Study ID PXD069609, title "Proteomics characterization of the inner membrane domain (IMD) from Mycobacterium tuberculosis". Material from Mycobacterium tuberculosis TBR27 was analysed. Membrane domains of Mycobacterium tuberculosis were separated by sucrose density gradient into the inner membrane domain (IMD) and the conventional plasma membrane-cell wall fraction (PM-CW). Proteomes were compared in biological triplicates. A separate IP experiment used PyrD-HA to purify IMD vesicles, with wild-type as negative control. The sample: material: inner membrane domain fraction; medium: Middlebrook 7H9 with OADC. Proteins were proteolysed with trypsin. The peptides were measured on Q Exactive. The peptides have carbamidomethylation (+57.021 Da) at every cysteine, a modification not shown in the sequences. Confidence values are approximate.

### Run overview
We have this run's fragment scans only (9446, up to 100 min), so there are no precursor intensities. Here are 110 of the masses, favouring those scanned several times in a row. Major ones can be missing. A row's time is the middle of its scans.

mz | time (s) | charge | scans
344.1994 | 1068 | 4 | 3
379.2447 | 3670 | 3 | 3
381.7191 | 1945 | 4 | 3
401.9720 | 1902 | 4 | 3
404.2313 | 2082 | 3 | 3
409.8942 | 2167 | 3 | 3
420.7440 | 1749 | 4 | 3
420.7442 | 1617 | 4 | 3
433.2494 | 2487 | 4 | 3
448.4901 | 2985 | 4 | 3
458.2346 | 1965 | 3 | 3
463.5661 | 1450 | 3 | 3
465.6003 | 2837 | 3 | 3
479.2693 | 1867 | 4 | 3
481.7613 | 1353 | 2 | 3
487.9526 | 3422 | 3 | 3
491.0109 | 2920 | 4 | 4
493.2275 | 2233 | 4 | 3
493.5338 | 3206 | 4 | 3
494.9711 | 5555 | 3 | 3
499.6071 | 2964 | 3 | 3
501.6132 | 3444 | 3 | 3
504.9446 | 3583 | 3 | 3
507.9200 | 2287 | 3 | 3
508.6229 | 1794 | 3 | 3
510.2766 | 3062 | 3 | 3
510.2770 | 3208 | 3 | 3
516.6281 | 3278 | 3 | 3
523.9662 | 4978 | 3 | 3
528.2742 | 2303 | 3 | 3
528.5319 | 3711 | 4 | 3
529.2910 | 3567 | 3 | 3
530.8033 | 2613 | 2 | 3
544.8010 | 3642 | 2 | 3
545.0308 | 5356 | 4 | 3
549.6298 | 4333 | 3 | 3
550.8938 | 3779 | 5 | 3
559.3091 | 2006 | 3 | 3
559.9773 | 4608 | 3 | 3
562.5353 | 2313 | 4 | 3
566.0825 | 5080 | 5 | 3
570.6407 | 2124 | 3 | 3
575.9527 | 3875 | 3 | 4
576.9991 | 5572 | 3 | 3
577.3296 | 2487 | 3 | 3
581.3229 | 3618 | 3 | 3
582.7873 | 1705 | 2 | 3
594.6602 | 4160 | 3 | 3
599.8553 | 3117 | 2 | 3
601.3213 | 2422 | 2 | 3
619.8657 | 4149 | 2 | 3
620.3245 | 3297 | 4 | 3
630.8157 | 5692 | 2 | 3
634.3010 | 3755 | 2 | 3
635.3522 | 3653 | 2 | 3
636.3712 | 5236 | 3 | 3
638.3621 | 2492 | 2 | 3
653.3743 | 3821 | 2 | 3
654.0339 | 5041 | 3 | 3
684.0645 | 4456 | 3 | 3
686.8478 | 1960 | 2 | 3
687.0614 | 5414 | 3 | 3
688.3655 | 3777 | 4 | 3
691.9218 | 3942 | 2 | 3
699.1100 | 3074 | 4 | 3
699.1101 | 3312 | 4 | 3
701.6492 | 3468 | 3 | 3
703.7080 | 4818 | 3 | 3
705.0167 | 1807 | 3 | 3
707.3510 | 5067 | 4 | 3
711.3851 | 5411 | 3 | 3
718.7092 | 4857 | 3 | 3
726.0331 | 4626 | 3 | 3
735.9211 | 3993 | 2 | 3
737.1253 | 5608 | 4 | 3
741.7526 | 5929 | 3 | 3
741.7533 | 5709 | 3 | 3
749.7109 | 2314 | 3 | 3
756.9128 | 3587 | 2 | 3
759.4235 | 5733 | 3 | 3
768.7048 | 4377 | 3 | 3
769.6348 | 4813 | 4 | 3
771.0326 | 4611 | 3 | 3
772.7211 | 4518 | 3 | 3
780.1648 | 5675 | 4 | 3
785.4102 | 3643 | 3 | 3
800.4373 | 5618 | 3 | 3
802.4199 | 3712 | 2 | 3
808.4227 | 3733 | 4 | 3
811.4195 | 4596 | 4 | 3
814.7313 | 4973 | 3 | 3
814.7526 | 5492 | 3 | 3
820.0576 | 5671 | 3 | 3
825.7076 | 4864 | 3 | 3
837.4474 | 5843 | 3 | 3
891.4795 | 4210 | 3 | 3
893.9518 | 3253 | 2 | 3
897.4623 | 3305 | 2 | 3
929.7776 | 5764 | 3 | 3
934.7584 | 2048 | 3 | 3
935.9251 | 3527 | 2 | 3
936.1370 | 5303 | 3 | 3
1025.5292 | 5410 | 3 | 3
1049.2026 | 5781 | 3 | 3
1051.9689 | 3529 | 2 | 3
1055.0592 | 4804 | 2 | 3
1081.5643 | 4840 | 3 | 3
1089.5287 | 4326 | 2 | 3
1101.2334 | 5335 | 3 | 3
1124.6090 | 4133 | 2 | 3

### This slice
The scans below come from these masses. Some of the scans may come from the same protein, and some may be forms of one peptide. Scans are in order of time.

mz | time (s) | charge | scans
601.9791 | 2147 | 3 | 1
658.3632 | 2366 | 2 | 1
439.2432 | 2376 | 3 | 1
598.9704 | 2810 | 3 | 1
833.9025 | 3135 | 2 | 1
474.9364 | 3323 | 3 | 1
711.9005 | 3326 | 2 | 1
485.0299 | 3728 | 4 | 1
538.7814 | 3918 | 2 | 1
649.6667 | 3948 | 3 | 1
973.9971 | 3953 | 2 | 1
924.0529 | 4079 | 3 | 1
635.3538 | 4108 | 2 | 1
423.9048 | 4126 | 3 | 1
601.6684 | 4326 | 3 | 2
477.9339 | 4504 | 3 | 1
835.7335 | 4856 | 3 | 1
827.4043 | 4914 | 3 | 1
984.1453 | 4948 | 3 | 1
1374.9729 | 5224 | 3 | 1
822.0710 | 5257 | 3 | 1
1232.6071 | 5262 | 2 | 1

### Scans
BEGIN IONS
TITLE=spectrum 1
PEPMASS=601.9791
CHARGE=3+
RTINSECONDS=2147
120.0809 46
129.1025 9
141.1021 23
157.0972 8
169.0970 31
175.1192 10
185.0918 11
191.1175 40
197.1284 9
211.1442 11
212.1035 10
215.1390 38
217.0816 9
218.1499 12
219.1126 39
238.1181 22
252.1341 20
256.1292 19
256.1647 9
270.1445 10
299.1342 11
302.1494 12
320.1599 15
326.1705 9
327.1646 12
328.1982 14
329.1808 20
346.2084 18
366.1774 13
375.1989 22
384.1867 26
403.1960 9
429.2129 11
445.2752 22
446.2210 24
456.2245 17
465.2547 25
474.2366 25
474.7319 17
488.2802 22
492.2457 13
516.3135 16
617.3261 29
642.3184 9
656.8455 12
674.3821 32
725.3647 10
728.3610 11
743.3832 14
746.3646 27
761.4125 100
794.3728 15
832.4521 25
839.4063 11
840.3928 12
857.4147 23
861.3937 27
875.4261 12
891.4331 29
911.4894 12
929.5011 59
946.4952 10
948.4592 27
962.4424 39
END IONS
Ion assignments: Imm-F (120.0809) | y1-H2O (129.1025) | int(AP-CO) (141.1021) | int(AP) (169.0970) | a2 (191.1175) | int(NP) (212.1035) | y2 (218.1499) | b2 (219.1126) | int(PAS-H2O) (238.1181) | int(TAP-H2O) (252.1341) | int(PAS) (256.1292) | int(TAP) (270.1445) | b3-H2O (302.1494) | b3 (320.1599) | int(PASA) (327.1646) | y3-H2O (328.1982) | y3-NH3 (329.1808) | y3 (346.2084) | int(PATN) (384.1867) | b4-H2O (403.1960) | y4 (445.2752) | y10^2 (465.2547) | b5-H2O (474.2366) | b5 (492.2457) | y5 (516.3135) | b7-H2O (642.3184) | y14^2 (656.8455) | y7 (674.3821) | y9 (832.4521) | b9-H2O (857.4147) | b9 (875.4261) | y10-H2O (911.4894) | y10 (929.5011)
Sequence: FATTAPATNPASASAVQAK, very high
Likely co-fragmented peptide: ELTDEELAER [z=2] - y1 (175.1192) | y3 (375.1989) | y4 (488.2802) | y5 (617.3261) | y6 (746.3646) | y7 (861.3937) | y8 (962.4424)

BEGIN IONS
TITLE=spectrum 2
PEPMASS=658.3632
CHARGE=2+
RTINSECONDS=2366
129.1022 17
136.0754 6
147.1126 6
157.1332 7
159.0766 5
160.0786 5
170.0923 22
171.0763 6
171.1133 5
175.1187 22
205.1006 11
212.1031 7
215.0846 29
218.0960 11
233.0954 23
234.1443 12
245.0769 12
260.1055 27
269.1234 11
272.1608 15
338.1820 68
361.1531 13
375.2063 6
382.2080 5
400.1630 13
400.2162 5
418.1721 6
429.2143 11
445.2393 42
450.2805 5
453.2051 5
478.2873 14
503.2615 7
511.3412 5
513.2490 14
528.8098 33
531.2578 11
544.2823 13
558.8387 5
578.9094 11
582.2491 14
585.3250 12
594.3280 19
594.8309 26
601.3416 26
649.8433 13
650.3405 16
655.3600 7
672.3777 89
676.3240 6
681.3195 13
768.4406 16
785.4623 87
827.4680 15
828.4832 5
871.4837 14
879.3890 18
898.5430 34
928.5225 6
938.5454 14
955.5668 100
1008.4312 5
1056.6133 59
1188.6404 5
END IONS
Ion assignments: y1-H2O (129.1022) | y1 (147.1126) | int(TG) (159.0766) | int(GL) (171.1133) | int(MT-CO) (205.1006) | int(PN) (212.1031) | int(MT-H2O) (215.0846) | int(MT) (233.0954) | y2 (234.1443) | b3 (260.1055) | int(TGL) (272.1608) | b4 (361.1531) | b5-H2O (400.1630) | b5 (418.1721) | y4 (445.2393) | y9^2 (478.2873) | a6 (503.2615) | b6-H2O (513.2490) | y10^2 (528.8098) | b6 (531.2578) | y11^2 (594.3280) | y11^2 M+1 (594.8309) | y5 (601.3416) | p-NH3^2 (649.8433) | p-NH3^2 M+1 (650.3405) | y6 (672.3777) | y7-NH3 (768.4406) | y7 (785.4623) | b9 (871.4837) | y8 (898.5430) | y9-NH3 (938.5454) | y9 (955.5668) | y10 (1056.6133)
Sequence: GAMTGLLARPNSK, very high

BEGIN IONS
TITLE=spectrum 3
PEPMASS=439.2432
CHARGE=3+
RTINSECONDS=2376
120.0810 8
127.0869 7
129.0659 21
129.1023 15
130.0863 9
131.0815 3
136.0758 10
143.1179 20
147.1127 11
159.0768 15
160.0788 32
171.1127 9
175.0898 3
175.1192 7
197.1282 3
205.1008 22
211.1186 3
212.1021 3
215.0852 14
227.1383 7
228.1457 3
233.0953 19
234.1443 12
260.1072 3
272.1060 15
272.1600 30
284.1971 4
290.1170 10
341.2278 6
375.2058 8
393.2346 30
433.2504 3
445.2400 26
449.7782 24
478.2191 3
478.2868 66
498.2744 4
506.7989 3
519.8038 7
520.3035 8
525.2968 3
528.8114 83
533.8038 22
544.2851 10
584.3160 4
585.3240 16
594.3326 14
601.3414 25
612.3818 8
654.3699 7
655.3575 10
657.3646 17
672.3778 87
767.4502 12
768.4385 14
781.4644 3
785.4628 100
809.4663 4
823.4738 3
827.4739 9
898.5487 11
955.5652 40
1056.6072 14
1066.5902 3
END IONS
Same neutral mass as scan 2, in a different charge state and at about the same time. The peaks in common include scan 2's y6, y7, y8, y9, y9^2, y10, y10^2 and y11^2.
Ion assignments: b2 (129.0659) | y1-H2O (129.1023) | y1-NH3 (130.0863) | int(TG-CO) (131.0815) | int(GL-CO) (143.1179) | y1 (147.1127) | int(TG) (159.0768) | int(GL) (171.1127) | int(MT-CO) (205.1008) | int(PN) (212.1021) | int(MT-H2O) (215.0852) | int(AR) (228.1457) | int(MT) (233.0953) | y2 (234.1443) | b3 (260.1072) | int(MTG-H2O) (272.1060) | int(TGL) (272.1600) | int(GLL) (284.1971) | int(MTG) (290.1170) | int(LAR) (341.2278) | y7^2 (393.2346) | y4 (445.2400) | y8^2 (449.7782) | y9^2 (478.2868) | y10-H2O^2 (519.8038) | y10-NH3^2 (520.3035) | y10^2 (528.8114) | y5-NH3 (584.3160) | y11^2 (594.3326) | y5 (601.3414) | y6-H2O (654.3699) | y6-NH3 (655.3575) | y6 (672.3778) | y7-H2O (767.4502) | y7-NH3 (768.4385) | y7 (785.4628) | y8 (898.5487) | y9 (955.5652) | y10 (1056.6072)
Sequence: GAMTGLLARPNSK, very high

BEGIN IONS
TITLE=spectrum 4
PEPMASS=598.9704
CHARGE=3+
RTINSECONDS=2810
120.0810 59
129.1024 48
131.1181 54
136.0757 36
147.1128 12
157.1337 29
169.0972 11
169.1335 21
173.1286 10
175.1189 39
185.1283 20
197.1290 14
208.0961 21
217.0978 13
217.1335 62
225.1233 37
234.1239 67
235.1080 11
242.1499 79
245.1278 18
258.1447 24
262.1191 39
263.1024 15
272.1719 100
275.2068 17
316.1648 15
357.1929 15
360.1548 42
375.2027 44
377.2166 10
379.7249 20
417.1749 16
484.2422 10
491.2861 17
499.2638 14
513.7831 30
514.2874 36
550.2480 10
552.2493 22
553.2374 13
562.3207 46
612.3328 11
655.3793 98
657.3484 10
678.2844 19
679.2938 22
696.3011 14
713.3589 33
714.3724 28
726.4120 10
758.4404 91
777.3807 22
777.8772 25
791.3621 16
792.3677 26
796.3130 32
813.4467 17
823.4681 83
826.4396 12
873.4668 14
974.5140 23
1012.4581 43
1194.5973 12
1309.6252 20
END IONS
Ion assignments: Imm-F (120.0810) | y1-H2O (129.1024) | Imm-Y (136.0757) | y1 (147.1128) | b2-NH3 (225.1233) | b2 (242.1499) | int(VAS) (258.1447) | y2 (275.2068) | int(PFD) (360.1548) | y7^2 (379.7249) | int(PFDG) (417.1749) | int(PVASE) (484.2422) | y4 (491.2861) | y5 (562.3207) | int(PVASEK) (612.3328) | y7 (758.4404) | y14^2 (777.3807) | y14^2 M+1 (777.8772) | y8 (873.4668) | y9 (974.5140) | y11 (1194.5973) | y12 (1309.6252)
Sequence: LQPFDGYTDPVASEKK, very high

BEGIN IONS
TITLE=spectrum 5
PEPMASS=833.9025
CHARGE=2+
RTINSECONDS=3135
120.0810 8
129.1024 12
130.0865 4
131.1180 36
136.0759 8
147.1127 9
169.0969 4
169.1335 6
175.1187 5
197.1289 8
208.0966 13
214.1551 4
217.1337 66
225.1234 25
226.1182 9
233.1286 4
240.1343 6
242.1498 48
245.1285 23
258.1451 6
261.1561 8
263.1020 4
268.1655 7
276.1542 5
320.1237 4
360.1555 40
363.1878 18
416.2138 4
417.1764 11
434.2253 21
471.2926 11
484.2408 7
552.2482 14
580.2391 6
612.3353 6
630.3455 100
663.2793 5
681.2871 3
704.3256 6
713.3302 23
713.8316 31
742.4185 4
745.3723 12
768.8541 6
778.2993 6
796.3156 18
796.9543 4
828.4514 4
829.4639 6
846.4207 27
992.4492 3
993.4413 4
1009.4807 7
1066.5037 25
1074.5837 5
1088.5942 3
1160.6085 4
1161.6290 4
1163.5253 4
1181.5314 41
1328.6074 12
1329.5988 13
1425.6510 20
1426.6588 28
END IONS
Compared with scan 4, the neutral mass is about 128.10 Da lighter. Shared peaks include scan 4's b2 and y1. Moved by the same mass: scan 4's y4 to 363.1878 (y3 here), y5 to 434.2253 (y4 here), y7 to 630.3455 (y6 here), y8 to 745.3723 (y7 here), y9 to 846.4207 (y8 here).
Ion assignments: Imm-F (120.0810) | y1-H2O (129.1024) | y1-NH3 (130.0865) | Imm-Y (136.0759) | y1 (147.1127) | int(PV-CO) (169.1335) | int(PV) (197.1289) | a2 (214.1551) | int(PF-CO) (217.1337) | b2-NH3 (225.1234) | int(QP) (226.1182) | b2 (242.1498) | int(PF) (245.1285) | y2-H2O (258.1451) | int(FD) (263.1020) | int(PVA) (268.1655) | y2 (276.1542) | int(FDG) (320.1237) | int(PFD) (360.1555) | y3 (363.1878) | y4-H2O (416.2138) | int(PFDG) (417.1764) | y4 (434.2253) | int(PVASE) (484.2408) | int(PFDGY) (580.2391) | y6-H2O (612.3353) | y6 (630.3455) | int(PFDGYT) (681.2871) | y13-H2O^2 (704.3256) | y13^2 (713.3302) | y13^2 M+1 (713.8316) | y7 (745.3723) | y8 (846.4207) | y9-NH3 (992.4492) | y9-NH3 M+1 (993.4413) | y9 (1009.4807) | y10 (1066.5037) | y11-H2O (1163.5253) | y11 (1181.5314) | y12 (1328.6074) | y12 M+1 (1329.5988) | y13 (1425.6510) | y13 M+1 (1426.6588)
Sequence: LQPFDGYTDPVASEK, very high

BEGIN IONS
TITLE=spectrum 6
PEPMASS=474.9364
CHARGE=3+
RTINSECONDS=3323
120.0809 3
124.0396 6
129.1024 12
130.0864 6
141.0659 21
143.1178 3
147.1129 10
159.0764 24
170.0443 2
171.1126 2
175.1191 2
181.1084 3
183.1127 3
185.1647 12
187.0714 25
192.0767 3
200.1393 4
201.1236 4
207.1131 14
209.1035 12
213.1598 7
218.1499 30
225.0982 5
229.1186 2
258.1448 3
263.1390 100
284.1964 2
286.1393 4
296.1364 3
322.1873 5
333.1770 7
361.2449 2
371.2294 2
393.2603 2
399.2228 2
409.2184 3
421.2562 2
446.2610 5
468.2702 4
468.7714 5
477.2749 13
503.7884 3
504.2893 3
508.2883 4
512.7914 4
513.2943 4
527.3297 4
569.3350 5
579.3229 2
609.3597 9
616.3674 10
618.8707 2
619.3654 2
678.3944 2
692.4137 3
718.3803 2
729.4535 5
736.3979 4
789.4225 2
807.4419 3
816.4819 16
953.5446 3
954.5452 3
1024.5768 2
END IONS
Ion assignments: y1-H2O (129.1024) | y1-NH3 (130.0864) | int(LG-CO) (143.1178) | y1 (147.1129) | a2 (159.0764) | int(LG) (171.1126) | int(AH-CO) (181.1084) | int(VL-CO) (185.1647) | b2 (187.0714) | y2-H2O (200.1393) | y2-NH3 (201.1236) | int(AH) (209.1035) | int(VL) (213.1598) | y2 (218.1499) | int(HS) (225.0982) | int(EV) (229.1186) | a3 (258.1448) | int(VLA) (284.1964) | b3 (286.1393) | int(AHS) (296.1364) | int(LAH) (322.1873) | y3 (333.1770) | a4 (371.2294) | b4 (399.2228) | int(LAHS) (409.2184) | int(VLAH) (421.2562) | y4 (446.2610) | y9-H2O^2 (468.2702) | y9-H2O^2 M+1 (468.7714) | y9^2 (477.2749) | y10-H2O^2 (503.7884) | y10-H2O^2 M+1 (504.2893) | y10^2 (512.7914) | y10^2 M+1 (513.2943) | y11^2 (569.3350) | y6 (616.3674) | y12^2 (618.8707) | y12^2 M+1 (619.3654) | y7 (729.4535) | b8-H2O (789.4225) | b8 (807.4419) | y8 (816.4819) | y9 (953.5446) | y9 M+1 (954.5452) | y10 (1024.5768)
Sequence: GEVLAHSLGLLDAK, very high

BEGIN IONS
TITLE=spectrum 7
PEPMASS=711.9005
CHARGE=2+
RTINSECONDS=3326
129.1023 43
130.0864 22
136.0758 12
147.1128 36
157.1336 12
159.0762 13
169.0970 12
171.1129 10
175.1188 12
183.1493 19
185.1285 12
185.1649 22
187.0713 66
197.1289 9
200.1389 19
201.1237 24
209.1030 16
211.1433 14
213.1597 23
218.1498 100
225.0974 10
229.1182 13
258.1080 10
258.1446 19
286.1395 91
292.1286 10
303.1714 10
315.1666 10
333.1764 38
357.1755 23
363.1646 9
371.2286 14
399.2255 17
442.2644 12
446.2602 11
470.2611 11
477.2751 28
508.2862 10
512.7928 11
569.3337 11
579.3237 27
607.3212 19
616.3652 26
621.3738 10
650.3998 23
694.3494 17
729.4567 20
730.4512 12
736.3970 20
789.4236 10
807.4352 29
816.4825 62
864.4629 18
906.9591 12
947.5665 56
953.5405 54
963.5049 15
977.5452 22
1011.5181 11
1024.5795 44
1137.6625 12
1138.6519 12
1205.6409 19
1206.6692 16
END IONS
The same neutral mass as scan 6, in a different charge state and at about the same time. Recurring here: scan 6's y6, y7, y8, y9, y9^2, y10, y10^2 and y11^2.
Ion assignments: y1-H2O (129.1023) | y1-NH3 (130.0864) | y1 (147.1128) | int(LA-CO) (157.1336) | a2 (159.0762) | int(LG) (171.1129) | int(LA) (185.1285) | int(VL-CO) (185.1649) | b2 (187.0713) | y2-H2O (200.1389) | y2-NH3 (201.1237) | int(AH) (209.1030) | int(VL) (213.1597) | y2 (218.1498) | int(HS) (225.0974) | int(EV) (229.1182) | a3 (258.1446) | b3 (286.1395) | y3-H2O (315.1666) | y3 (333.1764) | a4 (371.2286) | b4 (399.2255) | a5 (442.2644) | y4 (446.2602) | b5 (470.2611) | y9^2 (477.2751) | y10^2 (512.7928) | y11^2 (569.3337) | a6 (579.3237) | b6 (607.3212) | y6 (616.3652) | b7 (694.3494) | y7 (729.4567) | y7 M+1 (730.4512) | b8-H2O (789.4236) | b8 (807.4352) | y8 (816.4825) | b9 (864.4629) | y9 (953.5405) | b10 (977.5452) | y10 (1024.5795) | y11 (1137.6625) | y11 M+1 (1138.6519)
Sequence: GEVLAHSLGLLDAK, very high

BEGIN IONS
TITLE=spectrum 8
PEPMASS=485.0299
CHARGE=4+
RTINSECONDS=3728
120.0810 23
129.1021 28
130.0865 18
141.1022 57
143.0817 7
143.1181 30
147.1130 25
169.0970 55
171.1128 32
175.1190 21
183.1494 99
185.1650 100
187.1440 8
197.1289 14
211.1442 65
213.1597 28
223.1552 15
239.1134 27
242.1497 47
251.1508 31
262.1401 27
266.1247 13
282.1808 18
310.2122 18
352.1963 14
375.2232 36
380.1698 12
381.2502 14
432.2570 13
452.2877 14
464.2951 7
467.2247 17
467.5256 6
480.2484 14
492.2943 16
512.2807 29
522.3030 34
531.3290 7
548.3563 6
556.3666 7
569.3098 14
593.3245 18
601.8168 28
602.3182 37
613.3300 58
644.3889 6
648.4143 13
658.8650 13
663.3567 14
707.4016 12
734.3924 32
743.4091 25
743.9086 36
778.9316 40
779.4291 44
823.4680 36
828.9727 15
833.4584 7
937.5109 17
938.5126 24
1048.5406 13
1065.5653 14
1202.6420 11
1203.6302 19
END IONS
Ion assignments: y1-H2O (129.1021) | y1-NH3 (130.0865) | a2 (141.1022) | y1 (147.1130) | b2 (169.0970) | int(VAA) (242.1497) | y2 (262.1401) | b3 (282.1808) | int(PLV) (310.2122) | int(LTH) (352.1963) | y3 (375.2232) | int(HQN) (380.1698) | b4 (381.2502) | b5 (452.2877) | int(THLD) (467.2247) | y4 (512.2807) | y10^2 (601.8168) | y10^2 M+1 (602.3182) | y5 (613.3300) | y13^2 (743.4091) | y13^2 M+1 (743.9086) | y14^2 (778.9316) | y14^2 M+1 (779.4291) | y7 (823.4680) | y8 (937.5109) | y9-NH3 (1048.5406) | y9 (1065.5653)
Sequence: APLVAAVLHQNPLTHLDK, very high

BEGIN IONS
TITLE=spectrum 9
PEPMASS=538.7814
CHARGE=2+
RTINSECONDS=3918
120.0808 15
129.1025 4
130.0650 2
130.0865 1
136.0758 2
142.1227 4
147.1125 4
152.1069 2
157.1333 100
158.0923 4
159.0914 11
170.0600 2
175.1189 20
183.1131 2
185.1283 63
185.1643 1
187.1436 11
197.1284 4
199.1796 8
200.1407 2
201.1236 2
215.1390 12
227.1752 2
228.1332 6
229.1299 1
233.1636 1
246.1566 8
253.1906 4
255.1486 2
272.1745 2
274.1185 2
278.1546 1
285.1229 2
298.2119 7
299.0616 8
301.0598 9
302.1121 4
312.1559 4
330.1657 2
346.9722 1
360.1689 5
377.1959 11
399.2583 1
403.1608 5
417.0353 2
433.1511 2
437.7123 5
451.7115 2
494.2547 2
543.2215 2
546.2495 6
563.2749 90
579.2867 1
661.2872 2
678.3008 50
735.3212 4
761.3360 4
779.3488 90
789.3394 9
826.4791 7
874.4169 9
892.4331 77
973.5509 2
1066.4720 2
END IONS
Ion assignments: a2 (157.1333) | y1-NH3 (158.0923) | Imm-W (159.0914) | y1 (175.1189) | b2 (185.1283) | int(LT-CO) (187.1436) | int(LT-H2O) (197.1284) | int(LL-CO) (199.1796) | int(LT) (215.1390) | int(LL) (227.1752) | y2-NH3 (229.1299) | y2 (246.1566) | int(DW-CO) (274.1185) | b3 (298.2119) | int(DW) (302.1121) | int(LTD-H2O) (312.1559) | int(LTD) (330.1657) | y3-NH3 (360.1689) | y3 (377.1959) | b4 (399.2583) | int(TDW) (403.1608) | int(DWM) (433.1511) | y7-H2O^2 (437.7123) | y8-H2O^2 (494.2547) | y4-NH3 (546.2495) | y4 (563.2749) | y5 (678.3008) | y6-H2O (761.3360) | y6 (779.3488) | y7-H2O (874.4169) | y7 (892.4331)
Sequence: ALLTDWMAR, very high

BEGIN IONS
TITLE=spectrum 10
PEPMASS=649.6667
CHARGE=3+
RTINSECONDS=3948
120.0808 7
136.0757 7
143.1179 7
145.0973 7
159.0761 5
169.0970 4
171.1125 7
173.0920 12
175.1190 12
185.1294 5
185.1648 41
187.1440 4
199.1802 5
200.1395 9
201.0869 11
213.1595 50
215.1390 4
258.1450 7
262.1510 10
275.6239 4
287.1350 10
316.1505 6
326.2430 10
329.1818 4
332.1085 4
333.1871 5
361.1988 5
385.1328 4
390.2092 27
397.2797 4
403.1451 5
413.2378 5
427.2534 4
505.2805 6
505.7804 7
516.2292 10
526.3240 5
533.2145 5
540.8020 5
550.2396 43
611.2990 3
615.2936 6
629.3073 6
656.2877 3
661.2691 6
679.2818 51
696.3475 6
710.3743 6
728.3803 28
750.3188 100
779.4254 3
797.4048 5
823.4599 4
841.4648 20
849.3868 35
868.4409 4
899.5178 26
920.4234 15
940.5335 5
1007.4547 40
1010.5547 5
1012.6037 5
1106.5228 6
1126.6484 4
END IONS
Ion assignments: int(AV-CO) (143.1179) | int(SA) (159.0761) | int(AV) (171.1125) | int(AE-CO) (173.0920) | y1 (175.1190) | int(IA) (185.1294) | a2 (185.1648) | int(AE) (201.0869) | b2 (213.1595) | int(VSA) (258.1450) | y2 (262.1510) | y5^2 (275.6239) | int(SDL) (316.1505) | b3 (326.2430) | int(SAVA) (329.1818) | int(ESD) (332.1085) | y3 (333.1871) | y4 (390.2092) | b4 (397.2797) | int(AESD) (403.1451) | int(LIAE) (427.2534) | b5 (526.3240) | y5-NH3 (533.2145) | y5 (550.2396) | y6-H2O (661.2691) | y6 (679.2818) | b7-H2O (710.3743) | b7 (728.3803) | y7 (750.3188) | b8-H2O (823.4599) | b8 (841.4648) | y8 (849.3868) | y9 (920.4234) | b9 (940.5335) | y10 (1007.4547) | y11 (1106.5228)
Sequence: VLIAESDLVSAVAECGASR, very high

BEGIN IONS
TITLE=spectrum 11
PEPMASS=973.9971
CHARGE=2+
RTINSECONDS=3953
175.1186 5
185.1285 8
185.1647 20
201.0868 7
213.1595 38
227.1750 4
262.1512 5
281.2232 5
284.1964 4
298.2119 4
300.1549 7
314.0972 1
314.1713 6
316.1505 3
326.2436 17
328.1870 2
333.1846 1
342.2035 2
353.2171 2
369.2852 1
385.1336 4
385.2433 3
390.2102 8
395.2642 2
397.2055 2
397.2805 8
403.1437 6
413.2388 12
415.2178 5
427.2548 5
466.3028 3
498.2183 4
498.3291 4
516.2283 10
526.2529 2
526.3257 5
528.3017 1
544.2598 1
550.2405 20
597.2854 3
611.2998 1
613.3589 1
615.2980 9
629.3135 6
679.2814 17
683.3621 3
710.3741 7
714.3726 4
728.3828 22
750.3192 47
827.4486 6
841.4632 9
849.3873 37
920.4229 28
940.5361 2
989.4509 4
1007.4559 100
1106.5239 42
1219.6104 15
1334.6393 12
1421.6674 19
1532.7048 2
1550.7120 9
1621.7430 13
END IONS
The same neutral mass as scan 10, at another charge and at about the same time. Recurring here: that scan's y4, y5, y6, y7, y8, y9, y10 and y11.
Ion assignments: y1 (175.1186) | int(IA) (185.1285) | a2 (185.1647) | int(AE) (201.0868) | b2 (213.1595) | int(LI) (227.1750) | y2 (262.1512) | int(LIA) (298.2119) | int(VAE) (300.1549) | int(IAE) (314.1713) | int(SDL) (316.1505) | b3 (326.2436) | int(DLV) (328.1870) | y3 (333.1846) | a4 (369.2852) | y4 (390.2102) | b4 (397.2805) | int(AESD) (403.1437) | int(SDLV) (415.2178) | int(LIAE) (427.2548) | a5 (498.3291) | b5 (526.3257) | y5 (550.2405) | b6 (613.3589) | y6 (679.2814) | b7-H2O (710.3741) | b7 (728.3828) | y7 (750.3192) | b8 (841.4632) | y8 (849.3873) | y9 (920.4229) | b9 (940.5361) | y10-H2O (989.4509) | y10 (1007.4559) | y11 (1106.5239) | y12 (1219.6104) | y13 (1334.6393) | y14 (1421.6674) | y15-H2O (1532.7048) | y15 (1550.7120) | y16 (1621.7430)
Sequence: VLIAESDLVSAVAECGASR, very high

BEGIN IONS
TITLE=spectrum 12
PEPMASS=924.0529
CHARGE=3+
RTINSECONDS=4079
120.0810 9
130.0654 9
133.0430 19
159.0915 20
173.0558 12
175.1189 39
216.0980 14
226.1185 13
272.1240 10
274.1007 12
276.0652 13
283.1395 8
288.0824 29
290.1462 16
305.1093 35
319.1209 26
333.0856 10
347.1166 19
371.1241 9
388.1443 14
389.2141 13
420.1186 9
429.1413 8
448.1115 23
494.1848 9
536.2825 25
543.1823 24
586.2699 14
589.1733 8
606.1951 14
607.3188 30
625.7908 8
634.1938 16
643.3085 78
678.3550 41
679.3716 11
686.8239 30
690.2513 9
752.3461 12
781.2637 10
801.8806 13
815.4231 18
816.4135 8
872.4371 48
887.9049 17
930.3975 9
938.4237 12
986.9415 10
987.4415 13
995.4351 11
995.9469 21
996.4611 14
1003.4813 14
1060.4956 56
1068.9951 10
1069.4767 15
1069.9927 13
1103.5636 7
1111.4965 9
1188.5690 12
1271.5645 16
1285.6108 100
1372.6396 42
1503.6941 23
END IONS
Ion assignments: Imm-F (120.0810) | Imm-C(cam) (133.0430) | Imm-W (159.0915) | b2 (173.0558) | y1 (175.1189) | int(NT) (216.0980) | int(PQ) (226.1185) | int(GDV) (272.1240) | int(TGD) (274.1007) | int(DC) (276.0652) | int(PQG) (283.1395) | b3 (288.0824) | y2 (290.1462) | int(CW-CO) (319.1209) | int(GDC) (333.0856) | int(CW) (347.1166) | int(NTGD) (388.1443) | y3 (389.2141) | a4 (420.1186) | b4 (448.1115) | int(CWF) (494.1848) | y4 (536.2825) | y11-NH3^2 (586.2699) | a5 (606.1951) | y5 (607.3188) | b5 (634.1938) | y12^2 (643.3085) | y6 (678.3550) | y13^2 (686.8239) | y14^2 (752.3461) | b6 (781.2637) | y15^2 (801.8806) | y7 (815.4231) | y7 M+1 (816.4135) | y8 (872.4371) | y17^2 (887.9049) | y18^2 (938.4237) | y19-NH3^2 (986.9415) | y19-NH3^2 M+1 (987.4415) | y9 (1003.4813) | y10 (1060.4956) | y11 (1188.5690) | y12 (1285.6108) | y13 (1372.6396) | y14 (1503.6941)
Sequence: DGDCWFNTGDVMSPQGMGHAAFVDR, very high

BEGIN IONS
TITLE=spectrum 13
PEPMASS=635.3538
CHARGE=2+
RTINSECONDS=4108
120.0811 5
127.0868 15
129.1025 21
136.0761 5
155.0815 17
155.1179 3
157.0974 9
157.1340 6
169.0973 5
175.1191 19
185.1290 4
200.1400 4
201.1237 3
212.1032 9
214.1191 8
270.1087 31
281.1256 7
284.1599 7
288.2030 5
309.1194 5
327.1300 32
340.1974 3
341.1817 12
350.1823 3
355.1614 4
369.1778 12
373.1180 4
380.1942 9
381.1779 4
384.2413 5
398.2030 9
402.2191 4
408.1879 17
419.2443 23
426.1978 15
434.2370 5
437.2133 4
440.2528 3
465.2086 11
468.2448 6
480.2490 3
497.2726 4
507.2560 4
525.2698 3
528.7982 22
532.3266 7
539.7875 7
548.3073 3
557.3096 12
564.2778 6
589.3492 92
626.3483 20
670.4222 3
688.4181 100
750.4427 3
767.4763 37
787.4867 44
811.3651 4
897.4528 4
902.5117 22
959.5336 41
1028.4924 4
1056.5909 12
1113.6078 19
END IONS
Ion assignments: int(GP-CO) (127.0868) | a2 (129.1025) | int(GP) (155.0815) | b2 (157.0974) | y1 (175.1191) | int(GPG) (212.1032) | b3 (214.1191) | int(PGD) (270.1087) | y2 (288.2030) | int(GPGD) (327.1300) | b5-H2O (350.1823) | int(PGDV) (369.1778) | y3-NH3 (402.2191) | y3 (419.2443) | b6-H2O (465.2086) | int(PGDVV) (468.2448) | int(PGDVVG) (525.2698) | y10^2 (528.7982) | y4 (532.3266) | y11-H2O^2 (548.3073) | y11^2 (557.3096) | b7-H2O (564.2778) | y5 (589.3492) | p-H2O^2 (626.3483) | y6 (688.4181) | y7 (787.4867) | y8 (902.5117) | y9 (959.5336) | y10 (1056.5909) | y11 (1113.6078)
Sequence: GVGPGDVVGIMLR, very high

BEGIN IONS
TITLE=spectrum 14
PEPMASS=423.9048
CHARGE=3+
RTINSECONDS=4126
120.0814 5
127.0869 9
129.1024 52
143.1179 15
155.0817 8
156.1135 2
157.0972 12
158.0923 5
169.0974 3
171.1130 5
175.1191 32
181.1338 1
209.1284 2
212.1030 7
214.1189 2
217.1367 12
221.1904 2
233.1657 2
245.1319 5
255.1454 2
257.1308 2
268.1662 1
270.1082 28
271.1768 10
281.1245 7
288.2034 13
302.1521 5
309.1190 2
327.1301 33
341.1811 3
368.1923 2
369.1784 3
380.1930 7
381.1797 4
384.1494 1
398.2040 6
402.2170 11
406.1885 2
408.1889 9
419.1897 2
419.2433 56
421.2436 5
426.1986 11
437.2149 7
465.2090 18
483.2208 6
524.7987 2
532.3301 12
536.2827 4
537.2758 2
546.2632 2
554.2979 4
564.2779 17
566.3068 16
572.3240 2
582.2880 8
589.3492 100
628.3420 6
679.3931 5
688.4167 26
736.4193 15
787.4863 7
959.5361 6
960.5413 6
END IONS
Same neutral mass as scan 13, at another charge and at about the same time. Recurring here: scan 13's y1, y2, y3, y4, y5, y6, y7 and y9.
Ion assignments: int(GP-CO) (127.0869) | a2 (129.1024) | int(GI-CO) (143.1179) | int(GP) (155.0817) | b2 (157.0972) | y1-NH3 (158.0923) | int(GI) (171.1130) | y1 (175.1191) | int(GPG) (212.1030) | b3 (214.1189) | int(IM-CO) (217.1367) | int(IM) (245.1319) | int(PGD) (270.1082) | y2-NH3 (271.1768) | y2 (288.2034) | int(GIM) (302.1521) | int(GPGD) (327.1301) | b5 (368.1923) | int(PGDV) (369.1784) | y3-NH3 (402.2170) | y3 (419.2433) | b6-H2O (465.2090) | b6 (483.2208) | y4 (532.3301) | a7 (554.2979) | b7-H2O (564.2779) | y5-NH3 (572.3240) | b7 (582.2880) | y5 (589.3492) | y6 (688.4167) | y7 (787.4863) | y9 (959.5361) | y9 M+1 (960.5413)
Sequence: GVGPGDVVGIMLR, very high

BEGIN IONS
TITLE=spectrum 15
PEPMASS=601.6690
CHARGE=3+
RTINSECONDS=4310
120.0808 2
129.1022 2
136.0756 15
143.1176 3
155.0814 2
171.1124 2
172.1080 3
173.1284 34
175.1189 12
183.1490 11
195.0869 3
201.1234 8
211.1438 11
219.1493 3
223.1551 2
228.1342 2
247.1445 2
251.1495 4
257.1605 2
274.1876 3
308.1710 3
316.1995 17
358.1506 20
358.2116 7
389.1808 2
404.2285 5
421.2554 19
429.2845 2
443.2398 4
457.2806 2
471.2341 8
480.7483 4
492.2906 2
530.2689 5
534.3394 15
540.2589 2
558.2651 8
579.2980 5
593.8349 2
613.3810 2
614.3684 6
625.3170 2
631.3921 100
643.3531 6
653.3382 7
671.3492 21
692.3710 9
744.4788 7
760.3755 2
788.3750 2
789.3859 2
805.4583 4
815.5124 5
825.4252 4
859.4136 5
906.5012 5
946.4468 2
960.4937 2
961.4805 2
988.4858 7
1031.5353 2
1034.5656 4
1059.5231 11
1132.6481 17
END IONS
Ion assignments: Imm-F (120.0808) | Imm-Y (136.0756) | int(PG) (155.0814) | a2 (173.1284) | y1 (175.1189) | int(LP-CO) (183.1490) | int(GH) (195.0869) | b2 (201.1234) | int(LP) (211.1438) | int(FV-CO) (219.1493) | int(HL-CO) (223.1551) | int(FV) (247.1445) | int(HL) (251.1495) | y2-NH3 (257.1605) | y2 (274.1876) | int(GHL) (308.1710) | y5^2 (316.1995) | int(YGH) (358.1506) | int(PLF) (358.2116) | int(PGYA) (389.1808) | y3-NH3 (404.2285) | y3 (421.2554) | int(PLFV) (457.2806) | int(YGHL) (471.2341) | b10^2 (530.2689) | y4 (534.3394) | b5-H2O (540.2589) | b5 (558.2651) | y5-NH3 (614.3684) | y5 (631.3921) | a6 (643.3531) | b6-H2O (653.3382) | b6 (671.3492) | y6 (744.4788) | y7 (815.5124) | b8 (825.4252) | a9 (960.4937) | b9 (988.4858) | a10 (1031.5353) | b10 (1059.5231) | y10 (1132.6481)
Sequence: TVYGHLPGYALPLFVR, very high

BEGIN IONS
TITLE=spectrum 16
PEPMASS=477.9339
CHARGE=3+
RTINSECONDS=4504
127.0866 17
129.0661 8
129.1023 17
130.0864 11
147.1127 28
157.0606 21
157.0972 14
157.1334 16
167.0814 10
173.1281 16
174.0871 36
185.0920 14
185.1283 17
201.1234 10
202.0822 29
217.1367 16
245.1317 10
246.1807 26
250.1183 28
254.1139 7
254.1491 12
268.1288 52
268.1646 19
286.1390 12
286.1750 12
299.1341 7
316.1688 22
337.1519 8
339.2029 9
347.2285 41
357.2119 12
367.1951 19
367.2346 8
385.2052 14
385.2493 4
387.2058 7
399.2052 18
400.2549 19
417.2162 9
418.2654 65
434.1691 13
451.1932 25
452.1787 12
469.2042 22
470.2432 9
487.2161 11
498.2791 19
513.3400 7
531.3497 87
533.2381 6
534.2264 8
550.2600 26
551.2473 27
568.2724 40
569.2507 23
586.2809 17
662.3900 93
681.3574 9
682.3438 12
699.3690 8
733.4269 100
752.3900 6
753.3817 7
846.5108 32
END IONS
Ion assignments: y1-H2O (129.1023) | y1-NH3 (130.0864) | y1 (147.1127) | int(SP-CO) (157.0972) | int(LA-CO) (157.1334) | int(SP-H2O) (167.0814) | a2 (174.0871) | int(SP) (185.0920) | int(LA) (185.1283) | y4-NH3^2 (201.1234) | b2 (202.0822) | int(ML-CO) (217.1367) | int(ML) (245.1317) | y2 (246.1807) | int(PST-H2O) (268.1288) | int(LAT-H2O) (268.1646) | int(PST) (286.1390) | int(LAT) (286.1750) | b3 (299.1341) | int(LAM) (316.1688) | y3 (347.2285) | int(PSTV) (385.2052) | int(TVLA) (385.2493) | int(AMLA) (387.2058) | y4-H2O (400.2549) | int(MLAT) (417.2162) | y4 (418.2654) | b5-H2O (469.2042) | b5 (487.2161) | y5-H2O (513.3400) | y5 (531.3497) | b6-H2O (568.2724) | b6-NH3 (569.2507) | b6 (586.2809) | y6 (662.3900) | b7-H2O (681.3574) | b7-NH3 (682.3438) | b7 (699.3690) | y7 (733.4269) | b8-H2O (752.3900) | b8-NH3 (753.3817) | y8 (846.5108)
Sequence: NSPSTVLAMLATVK, very high

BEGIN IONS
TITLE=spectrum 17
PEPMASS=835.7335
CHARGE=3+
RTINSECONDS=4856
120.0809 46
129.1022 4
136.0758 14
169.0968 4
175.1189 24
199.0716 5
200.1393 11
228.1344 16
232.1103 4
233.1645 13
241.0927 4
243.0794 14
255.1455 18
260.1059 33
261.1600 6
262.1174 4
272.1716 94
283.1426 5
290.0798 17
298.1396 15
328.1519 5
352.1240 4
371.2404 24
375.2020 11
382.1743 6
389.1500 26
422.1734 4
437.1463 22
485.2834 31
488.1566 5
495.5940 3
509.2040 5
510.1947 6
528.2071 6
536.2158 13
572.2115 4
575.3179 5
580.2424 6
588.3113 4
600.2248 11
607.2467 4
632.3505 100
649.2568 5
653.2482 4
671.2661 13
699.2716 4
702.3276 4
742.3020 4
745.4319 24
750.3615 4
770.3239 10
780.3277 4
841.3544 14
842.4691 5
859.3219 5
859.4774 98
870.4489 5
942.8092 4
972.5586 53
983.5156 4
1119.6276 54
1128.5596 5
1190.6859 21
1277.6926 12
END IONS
Ion assignments: Imm-F (120.0809) | Imm-Y (136.0758) | y1 (175.1189) | int(IN-CO) (200.1393) | int(IN) (228.1344) | a2 (232.1103) | int(FI-CO) (233.1645) | y2-NH3 (255.1455) | b2 (260.1059) | int(FI) (261.1600) | int(FN) (262.1174) | y2 (272.1716) | int(CE) (290.0798) | y3 (371.2404) | int(FIN) (375.2020) | int(FYA) (382.1743) | b3 (389.1500) | int(CEF) (437.1463) | y4 (485.2834) | b4 (536.2158) | y5 (632.3505) | b5 (699.2716) | y6 (745.4319) | b6 (770.3239) | b7 (841.3544) | y7 (859.4774) | y8 (972.5586) | y9 (1119.6276) | y11 (1277.6926)
Sequence: VCEFYAASEGNSAFINIFNVPR, very high

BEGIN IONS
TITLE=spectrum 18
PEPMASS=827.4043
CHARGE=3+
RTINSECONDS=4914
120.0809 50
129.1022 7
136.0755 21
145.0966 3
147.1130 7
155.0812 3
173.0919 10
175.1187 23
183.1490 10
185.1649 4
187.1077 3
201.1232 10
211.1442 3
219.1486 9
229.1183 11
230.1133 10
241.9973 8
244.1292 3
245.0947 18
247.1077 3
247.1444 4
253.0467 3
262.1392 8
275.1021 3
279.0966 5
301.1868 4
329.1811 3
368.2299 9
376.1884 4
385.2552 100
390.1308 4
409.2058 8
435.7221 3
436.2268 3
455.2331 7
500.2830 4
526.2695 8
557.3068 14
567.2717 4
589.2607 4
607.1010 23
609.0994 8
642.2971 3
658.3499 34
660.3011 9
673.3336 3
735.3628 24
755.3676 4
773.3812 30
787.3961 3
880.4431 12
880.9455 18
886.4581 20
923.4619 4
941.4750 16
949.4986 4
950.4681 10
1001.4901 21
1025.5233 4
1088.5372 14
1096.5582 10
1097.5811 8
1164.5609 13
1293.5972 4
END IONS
Ion assignments: Imm-F (120.0809) | Imm-Y (136.0755) | a2 (145.0966) | b2-H2O (155.0812) | b2 (173.0919) | y1 (175.1187) | int(PL-CO) (183.1490) | int(VS) (187.1077) | int(VE-CO) (201.1232) | int(PL) (211.1442) | int(FV-CO) (219.1486) | int(VE) (229.1183) | b3 (230.1133) | int(GVS) (244.1292) | int(PM(ox)) (245.0947) | int(FV) (247.1444) | int(YD) (279.0966) | a4 (301.1868) | b4 (329.1811) | y3-NH3 (368.2299) | int(FVE) (376.1884) | y3 (385.2552) | int(PM(ox)PL) (455.2331) | y4 (500.2830) | int(PM(ox)PLA) (526.2695) | y5 (557.3068) | b7-H2O (642.2971) | y6 (658.3499) | b7 (660.3011) | int(PM(ox)PLAF) (673.3336) | y7-H2O (755.3676) | y7 (773.3812) | y8 (886.4581) | b10-H2O (923.4619) | b10 (941.4750) | y9 (1001.4901) | b11 (1088.5372) | y10 (1164.5609) | y11 (1293.5972)
Sequence: TAGVSPM(ox)PLAFVEYDLDTGDPLR, very high

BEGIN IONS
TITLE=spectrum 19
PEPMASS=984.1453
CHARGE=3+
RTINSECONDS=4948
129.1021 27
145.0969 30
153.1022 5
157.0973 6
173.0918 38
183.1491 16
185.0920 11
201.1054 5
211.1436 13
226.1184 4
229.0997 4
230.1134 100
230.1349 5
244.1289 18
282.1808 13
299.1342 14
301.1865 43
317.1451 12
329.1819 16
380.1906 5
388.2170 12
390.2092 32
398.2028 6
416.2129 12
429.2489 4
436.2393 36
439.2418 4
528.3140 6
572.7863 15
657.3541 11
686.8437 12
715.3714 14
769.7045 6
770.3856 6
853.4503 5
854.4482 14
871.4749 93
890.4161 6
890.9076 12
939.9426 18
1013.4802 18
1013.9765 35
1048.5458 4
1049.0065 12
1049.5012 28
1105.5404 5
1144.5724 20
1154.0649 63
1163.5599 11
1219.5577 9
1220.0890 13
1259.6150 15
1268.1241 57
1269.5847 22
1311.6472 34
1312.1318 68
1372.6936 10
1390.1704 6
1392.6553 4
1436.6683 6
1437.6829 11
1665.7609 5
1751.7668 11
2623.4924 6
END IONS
Relative to scan 18, this peptide measures about 470.22 Da heavier. Recurring here: that scan's b2, b3 and b4.
Ion assignments: int(GV-CO) (129.1021) | a2 (145.0969) | int(GV) (157.0973) | b2 (173.0918) | int(PL-CO) (183.1491) | int(SP) (185.0920) | int(PM-CO) (201.1054) | int(PL) (211.1436) | int(GVS-H2O) (226.1184) | int(PM) (229.0997) | b3 (230.1134) | int(GVS) (244.1289) | int(PLA) (282.1808) | a4 (301.1865) | b4 (329.1819) | a5 (388.2170) | y4 (390.2092) | b5-H2O (398.2028) | b5 (416.2129) | int(PLAF) (429.2489) | y8^2 (436.2393) | int(PMPL) (439.2418) | int(PLAFV) (528.3140) | y11^2 (572.7863) | int(PLAFVE) (657.3541) | y13^2 (686.8437) | y8-H2O (853.4503) | b9 (854.4482) | y8 (871.4749) | y16^2 (890.4161) | y16^2 M+1 (890.9076) | y17^2 (939.9426) | y18^2 (1013.4802) | y18^2 M+1 (1013.9765) | y19^2 (1049.0065) | y19^2 M+1 (1049.5012) | y20^2 (1105.5404) | y11 (1144.5724) | y21^2 (1154.0649) | y12 (1259.6150) | y23^2 (1268.1241) | y24^2 (1311.6472) | y24^2 M+1 (1312.1318) | y13 (1372.6936)
Sequence: TAGVSPMPLAFVEYDLDTGDPLRDASGR, very high

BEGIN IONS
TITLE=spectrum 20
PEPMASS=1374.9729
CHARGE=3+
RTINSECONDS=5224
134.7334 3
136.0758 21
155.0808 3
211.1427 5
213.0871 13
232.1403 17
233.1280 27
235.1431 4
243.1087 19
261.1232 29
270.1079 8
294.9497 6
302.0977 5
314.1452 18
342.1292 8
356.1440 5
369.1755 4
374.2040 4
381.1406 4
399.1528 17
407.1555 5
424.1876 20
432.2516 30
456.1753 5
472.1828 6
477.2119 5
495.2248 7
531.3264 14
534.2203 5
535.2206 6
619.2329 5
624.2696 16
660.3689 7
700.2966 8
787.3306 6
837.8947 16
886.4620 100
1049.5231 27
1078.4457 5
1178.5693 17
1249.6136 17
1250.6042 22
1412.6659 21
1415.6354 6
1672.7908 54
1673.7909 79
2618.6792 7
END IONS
Ion assignments: Imm-Y (136.0758) | int(GP) (155.0808) | int(PL) (211.1427) | int(DP) (213.0871) | y2 (232.1403) | int(PY-CO) (233.1280) | b2 (243.1087) | int(PY) (261.1232) | int(GPD) (270.1079) | int(DEG) (302.0977) | b3 (314.1452) | int(EDP) (342.1292) | int(PEE) (356.1440) | int(PLY) (374.2040) | int(GPDE) (399.1528) | int(YGAD) (407.1555) | int(PYY) (424.1876) | y4 (432.2516) | b4 (477.2119) | int(PYYA) (495.2248) | y5 (531.3264) | int(PYYAE) (624.2696) | y6 (660.3689) | int(PYYAEY) (787.3306) | y8 (886.4620) | y9 (1049.5231) | y10 (1178.5693) | y11 (1249.6136) | y11 M+1 (1250.6042) | y12 (1412.6659) | y14 (1672.7908) | y14 M+1 (1673.7909)
Sequence: NQAYGADIEDPLYVLAGPDEGYVPYYAEYPEEVSLGR, high

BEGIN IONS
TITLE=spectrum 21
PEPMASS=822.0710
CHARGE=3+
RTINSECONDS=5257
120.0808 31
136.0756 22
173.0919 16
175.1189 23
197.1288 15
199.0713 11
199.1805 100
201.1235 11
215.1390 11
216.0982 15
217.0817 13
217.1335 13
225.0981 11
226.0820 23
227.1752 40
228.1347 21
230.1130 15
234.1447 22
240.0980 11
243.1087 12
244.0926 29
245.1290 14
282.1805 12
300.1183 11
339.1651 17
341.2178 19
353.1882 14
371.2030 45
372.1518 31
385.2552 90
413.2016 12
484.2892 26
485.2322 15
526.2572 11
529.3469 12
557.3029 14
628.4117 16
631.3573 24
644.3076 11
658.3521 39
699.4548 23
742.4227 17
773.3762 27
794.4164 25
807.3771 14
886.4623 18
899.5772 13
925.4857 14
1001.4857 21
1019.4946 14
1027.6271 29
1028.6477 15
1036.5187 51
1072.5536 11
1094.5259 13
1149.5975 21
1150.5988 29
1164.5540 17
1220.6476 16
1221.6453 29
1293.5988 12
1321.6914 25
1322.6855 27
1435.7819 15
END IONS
Compared with scan 18, the neutral mass is about 16.00 Da lighter. The peaks in common include that scan's y3, y5, y6, y7, y8, y9, y10 and y11. Shifted by that mass: scan 18's b7 to 644.3076, b10 to 925.4857, b11 to 1072.5536.
Ion assignments: Imm-F (120.0808) | Imm-Y (136.0756) | b2 (173.0919) | y1 (175.1189) | int(AGV) (228.1347) | b3 (230.1130) | int(PLA) (282.1805) | y3 (385.2552) | y5 (557.3029) | b7 (644.3076) | y6 (658.3521) | y7 (773.3762) | y8 (886.4623) | b10 (925.4857) | y9 (1001.4857) | b11 (1072.5536) | y10 (1164.5540) | y11 (1293.5988)
Sequence: TAGVSPMPLAFVEYDLDTGDPLR, very high
Likely co-fragmented peptide: LLNEQLTSELTAINQYFLHSK [z=3] - b2 (227.1752) | y2 (234.1447) | b3 (341.2178) | y3 (371.2030) | y4 (484.2892) | y5 (631.3573) | y6 (794.4164) | y8 (1036.5187) | y9 (1149.5975) | y10 (1220.6476) | y11 (1321.6914)

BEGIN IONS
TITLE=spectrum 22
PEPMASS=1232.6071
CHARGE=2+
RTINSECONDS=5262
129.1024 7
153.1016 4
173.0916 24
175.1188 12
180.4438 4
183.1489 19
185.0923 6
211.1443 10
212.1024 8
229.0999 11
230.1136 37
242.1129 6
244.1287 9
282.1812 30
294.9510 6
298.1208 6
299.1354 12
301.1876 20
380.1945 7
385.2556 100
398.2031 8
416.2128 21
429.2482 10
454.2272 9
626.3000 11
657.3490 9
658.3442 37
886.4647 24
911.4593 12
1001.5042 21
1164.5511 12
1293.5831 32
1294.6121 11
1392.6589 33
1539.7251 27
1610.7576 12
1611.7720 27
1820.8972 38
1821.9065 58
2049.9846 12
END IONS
Same neutral mass as scan 21, in a different charge state and at about the same time. Recurring here: scan 21's b2, b3, y1, y3, y6, y8, y10 and y11.
Ion assignments: b2 (173.0916) | y1 (175.1188) | int(PL-CO) (183.1489) | int(SP) (185.0923) | int(PL) (211.1443) | b3-H2O (212.1024) | int(PM) (229.0999) | b3 (230.1136) | int(GVS) (244.1287) | int(PLA) (282.1812) | y3 (385.2556) | b5-H2O (398.2031) | b5 (416.2128) | int(PLAF) (429.2482) | b7-H2O (626.3000) | int(PMPLAF) (657.3490) | y6 (658.3442) | y8 (886.4647) | y10 (1164.5511) | y11 (1293.5831) | y12 (1392.6589) | y13 (1539.7251) | y14 (1610.7576) | y16 (1820.8972) | y16 M+1 (1821.9065)
Sequence: TAGVSPMPLAFVEYDLDTGDPLR, very high

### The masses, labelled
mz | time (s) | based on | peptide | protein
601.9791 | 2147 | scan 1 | FATTAPATNPASASAVQAK | fadD6
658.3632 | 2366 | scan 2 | GAMTGLLARPNSK | fadD6
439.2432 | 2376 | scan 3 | GAMTGLLARPNSK | fadD6
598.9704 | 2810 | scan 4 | LQPFDGYTDPVASEKK | fadD6
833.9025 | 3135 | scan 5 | LQPFDGYTDPVASEK | fadD6
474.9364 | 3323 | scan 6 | GEVLAHSLGLLDAK | fadD6
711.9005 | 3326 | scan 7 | GEVLAHSLGLLDAK | fadD6
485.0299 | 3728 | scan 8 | APLVAAVLHQNPLTHLDK | blaC
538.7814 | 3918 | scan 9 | ALLTDWMAR | blaC
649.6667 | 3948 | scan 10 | VLIAESDLVSAVAECGASR | fadD6
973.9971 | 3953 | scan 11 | VLIAESDLVSAVAECGASR | fadD6
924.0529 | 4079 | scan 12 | DGDCWFNTGDVMSPQGMGHAAFVDR | fadD6
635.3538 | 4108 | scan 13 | GVGPGDVVGIMLR | fadD6
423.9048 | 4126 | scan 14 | GVGPGDVVGIMLR | fadD6
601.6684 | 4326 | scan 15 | TVYGHLPGYALPLFVR | fadD6
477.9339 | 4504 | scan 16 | NSPSTVLAMLATVK | fadD6
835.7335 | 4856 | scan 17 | VCEFYAASEGNSAFINIFNVPR | fadD6
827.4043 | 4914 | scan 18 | TAGVSPM(ox)PLAFVEYDLDTGDPLR | fadD6
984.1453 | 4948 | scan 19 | TAGVSPMPLAFVEYDLDTGDPLRDASGR | fadD6
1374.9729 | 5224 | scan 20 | NQAYGADIEDPLYVLAGPDEGYVPYYAEYPEEVSLGR | fadD6
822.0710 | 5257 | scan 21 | TAGVSPMPLAFVEYDLDTGDPLR | fadD6
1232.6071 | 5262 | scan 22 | TAGVSPMPLAFVEYDLDTGDPLR | fadD6

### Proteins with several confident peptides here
- Scans 1, 2, 3, 4, 5, 6, 7, 10, 11, 12, 13, 14, 15, 16, 17, 18, 19, 20, 21 and 22: 14 peptides of Medium/long-chain-fatty-acid--CoA ligase FadD6 (fadD6, O05307). These scans cover residues 34-46, 93-119, 133-165, 181-199, 342-391, 410-425, 433-457, 522-537 and 557-593 of its 597 residues.
- Scans 8 and 9: 2 peptides of Beta-lactamase (blaC, P9WKD3). These scans cover residues 88-105 and 221-229 of its 307 residues.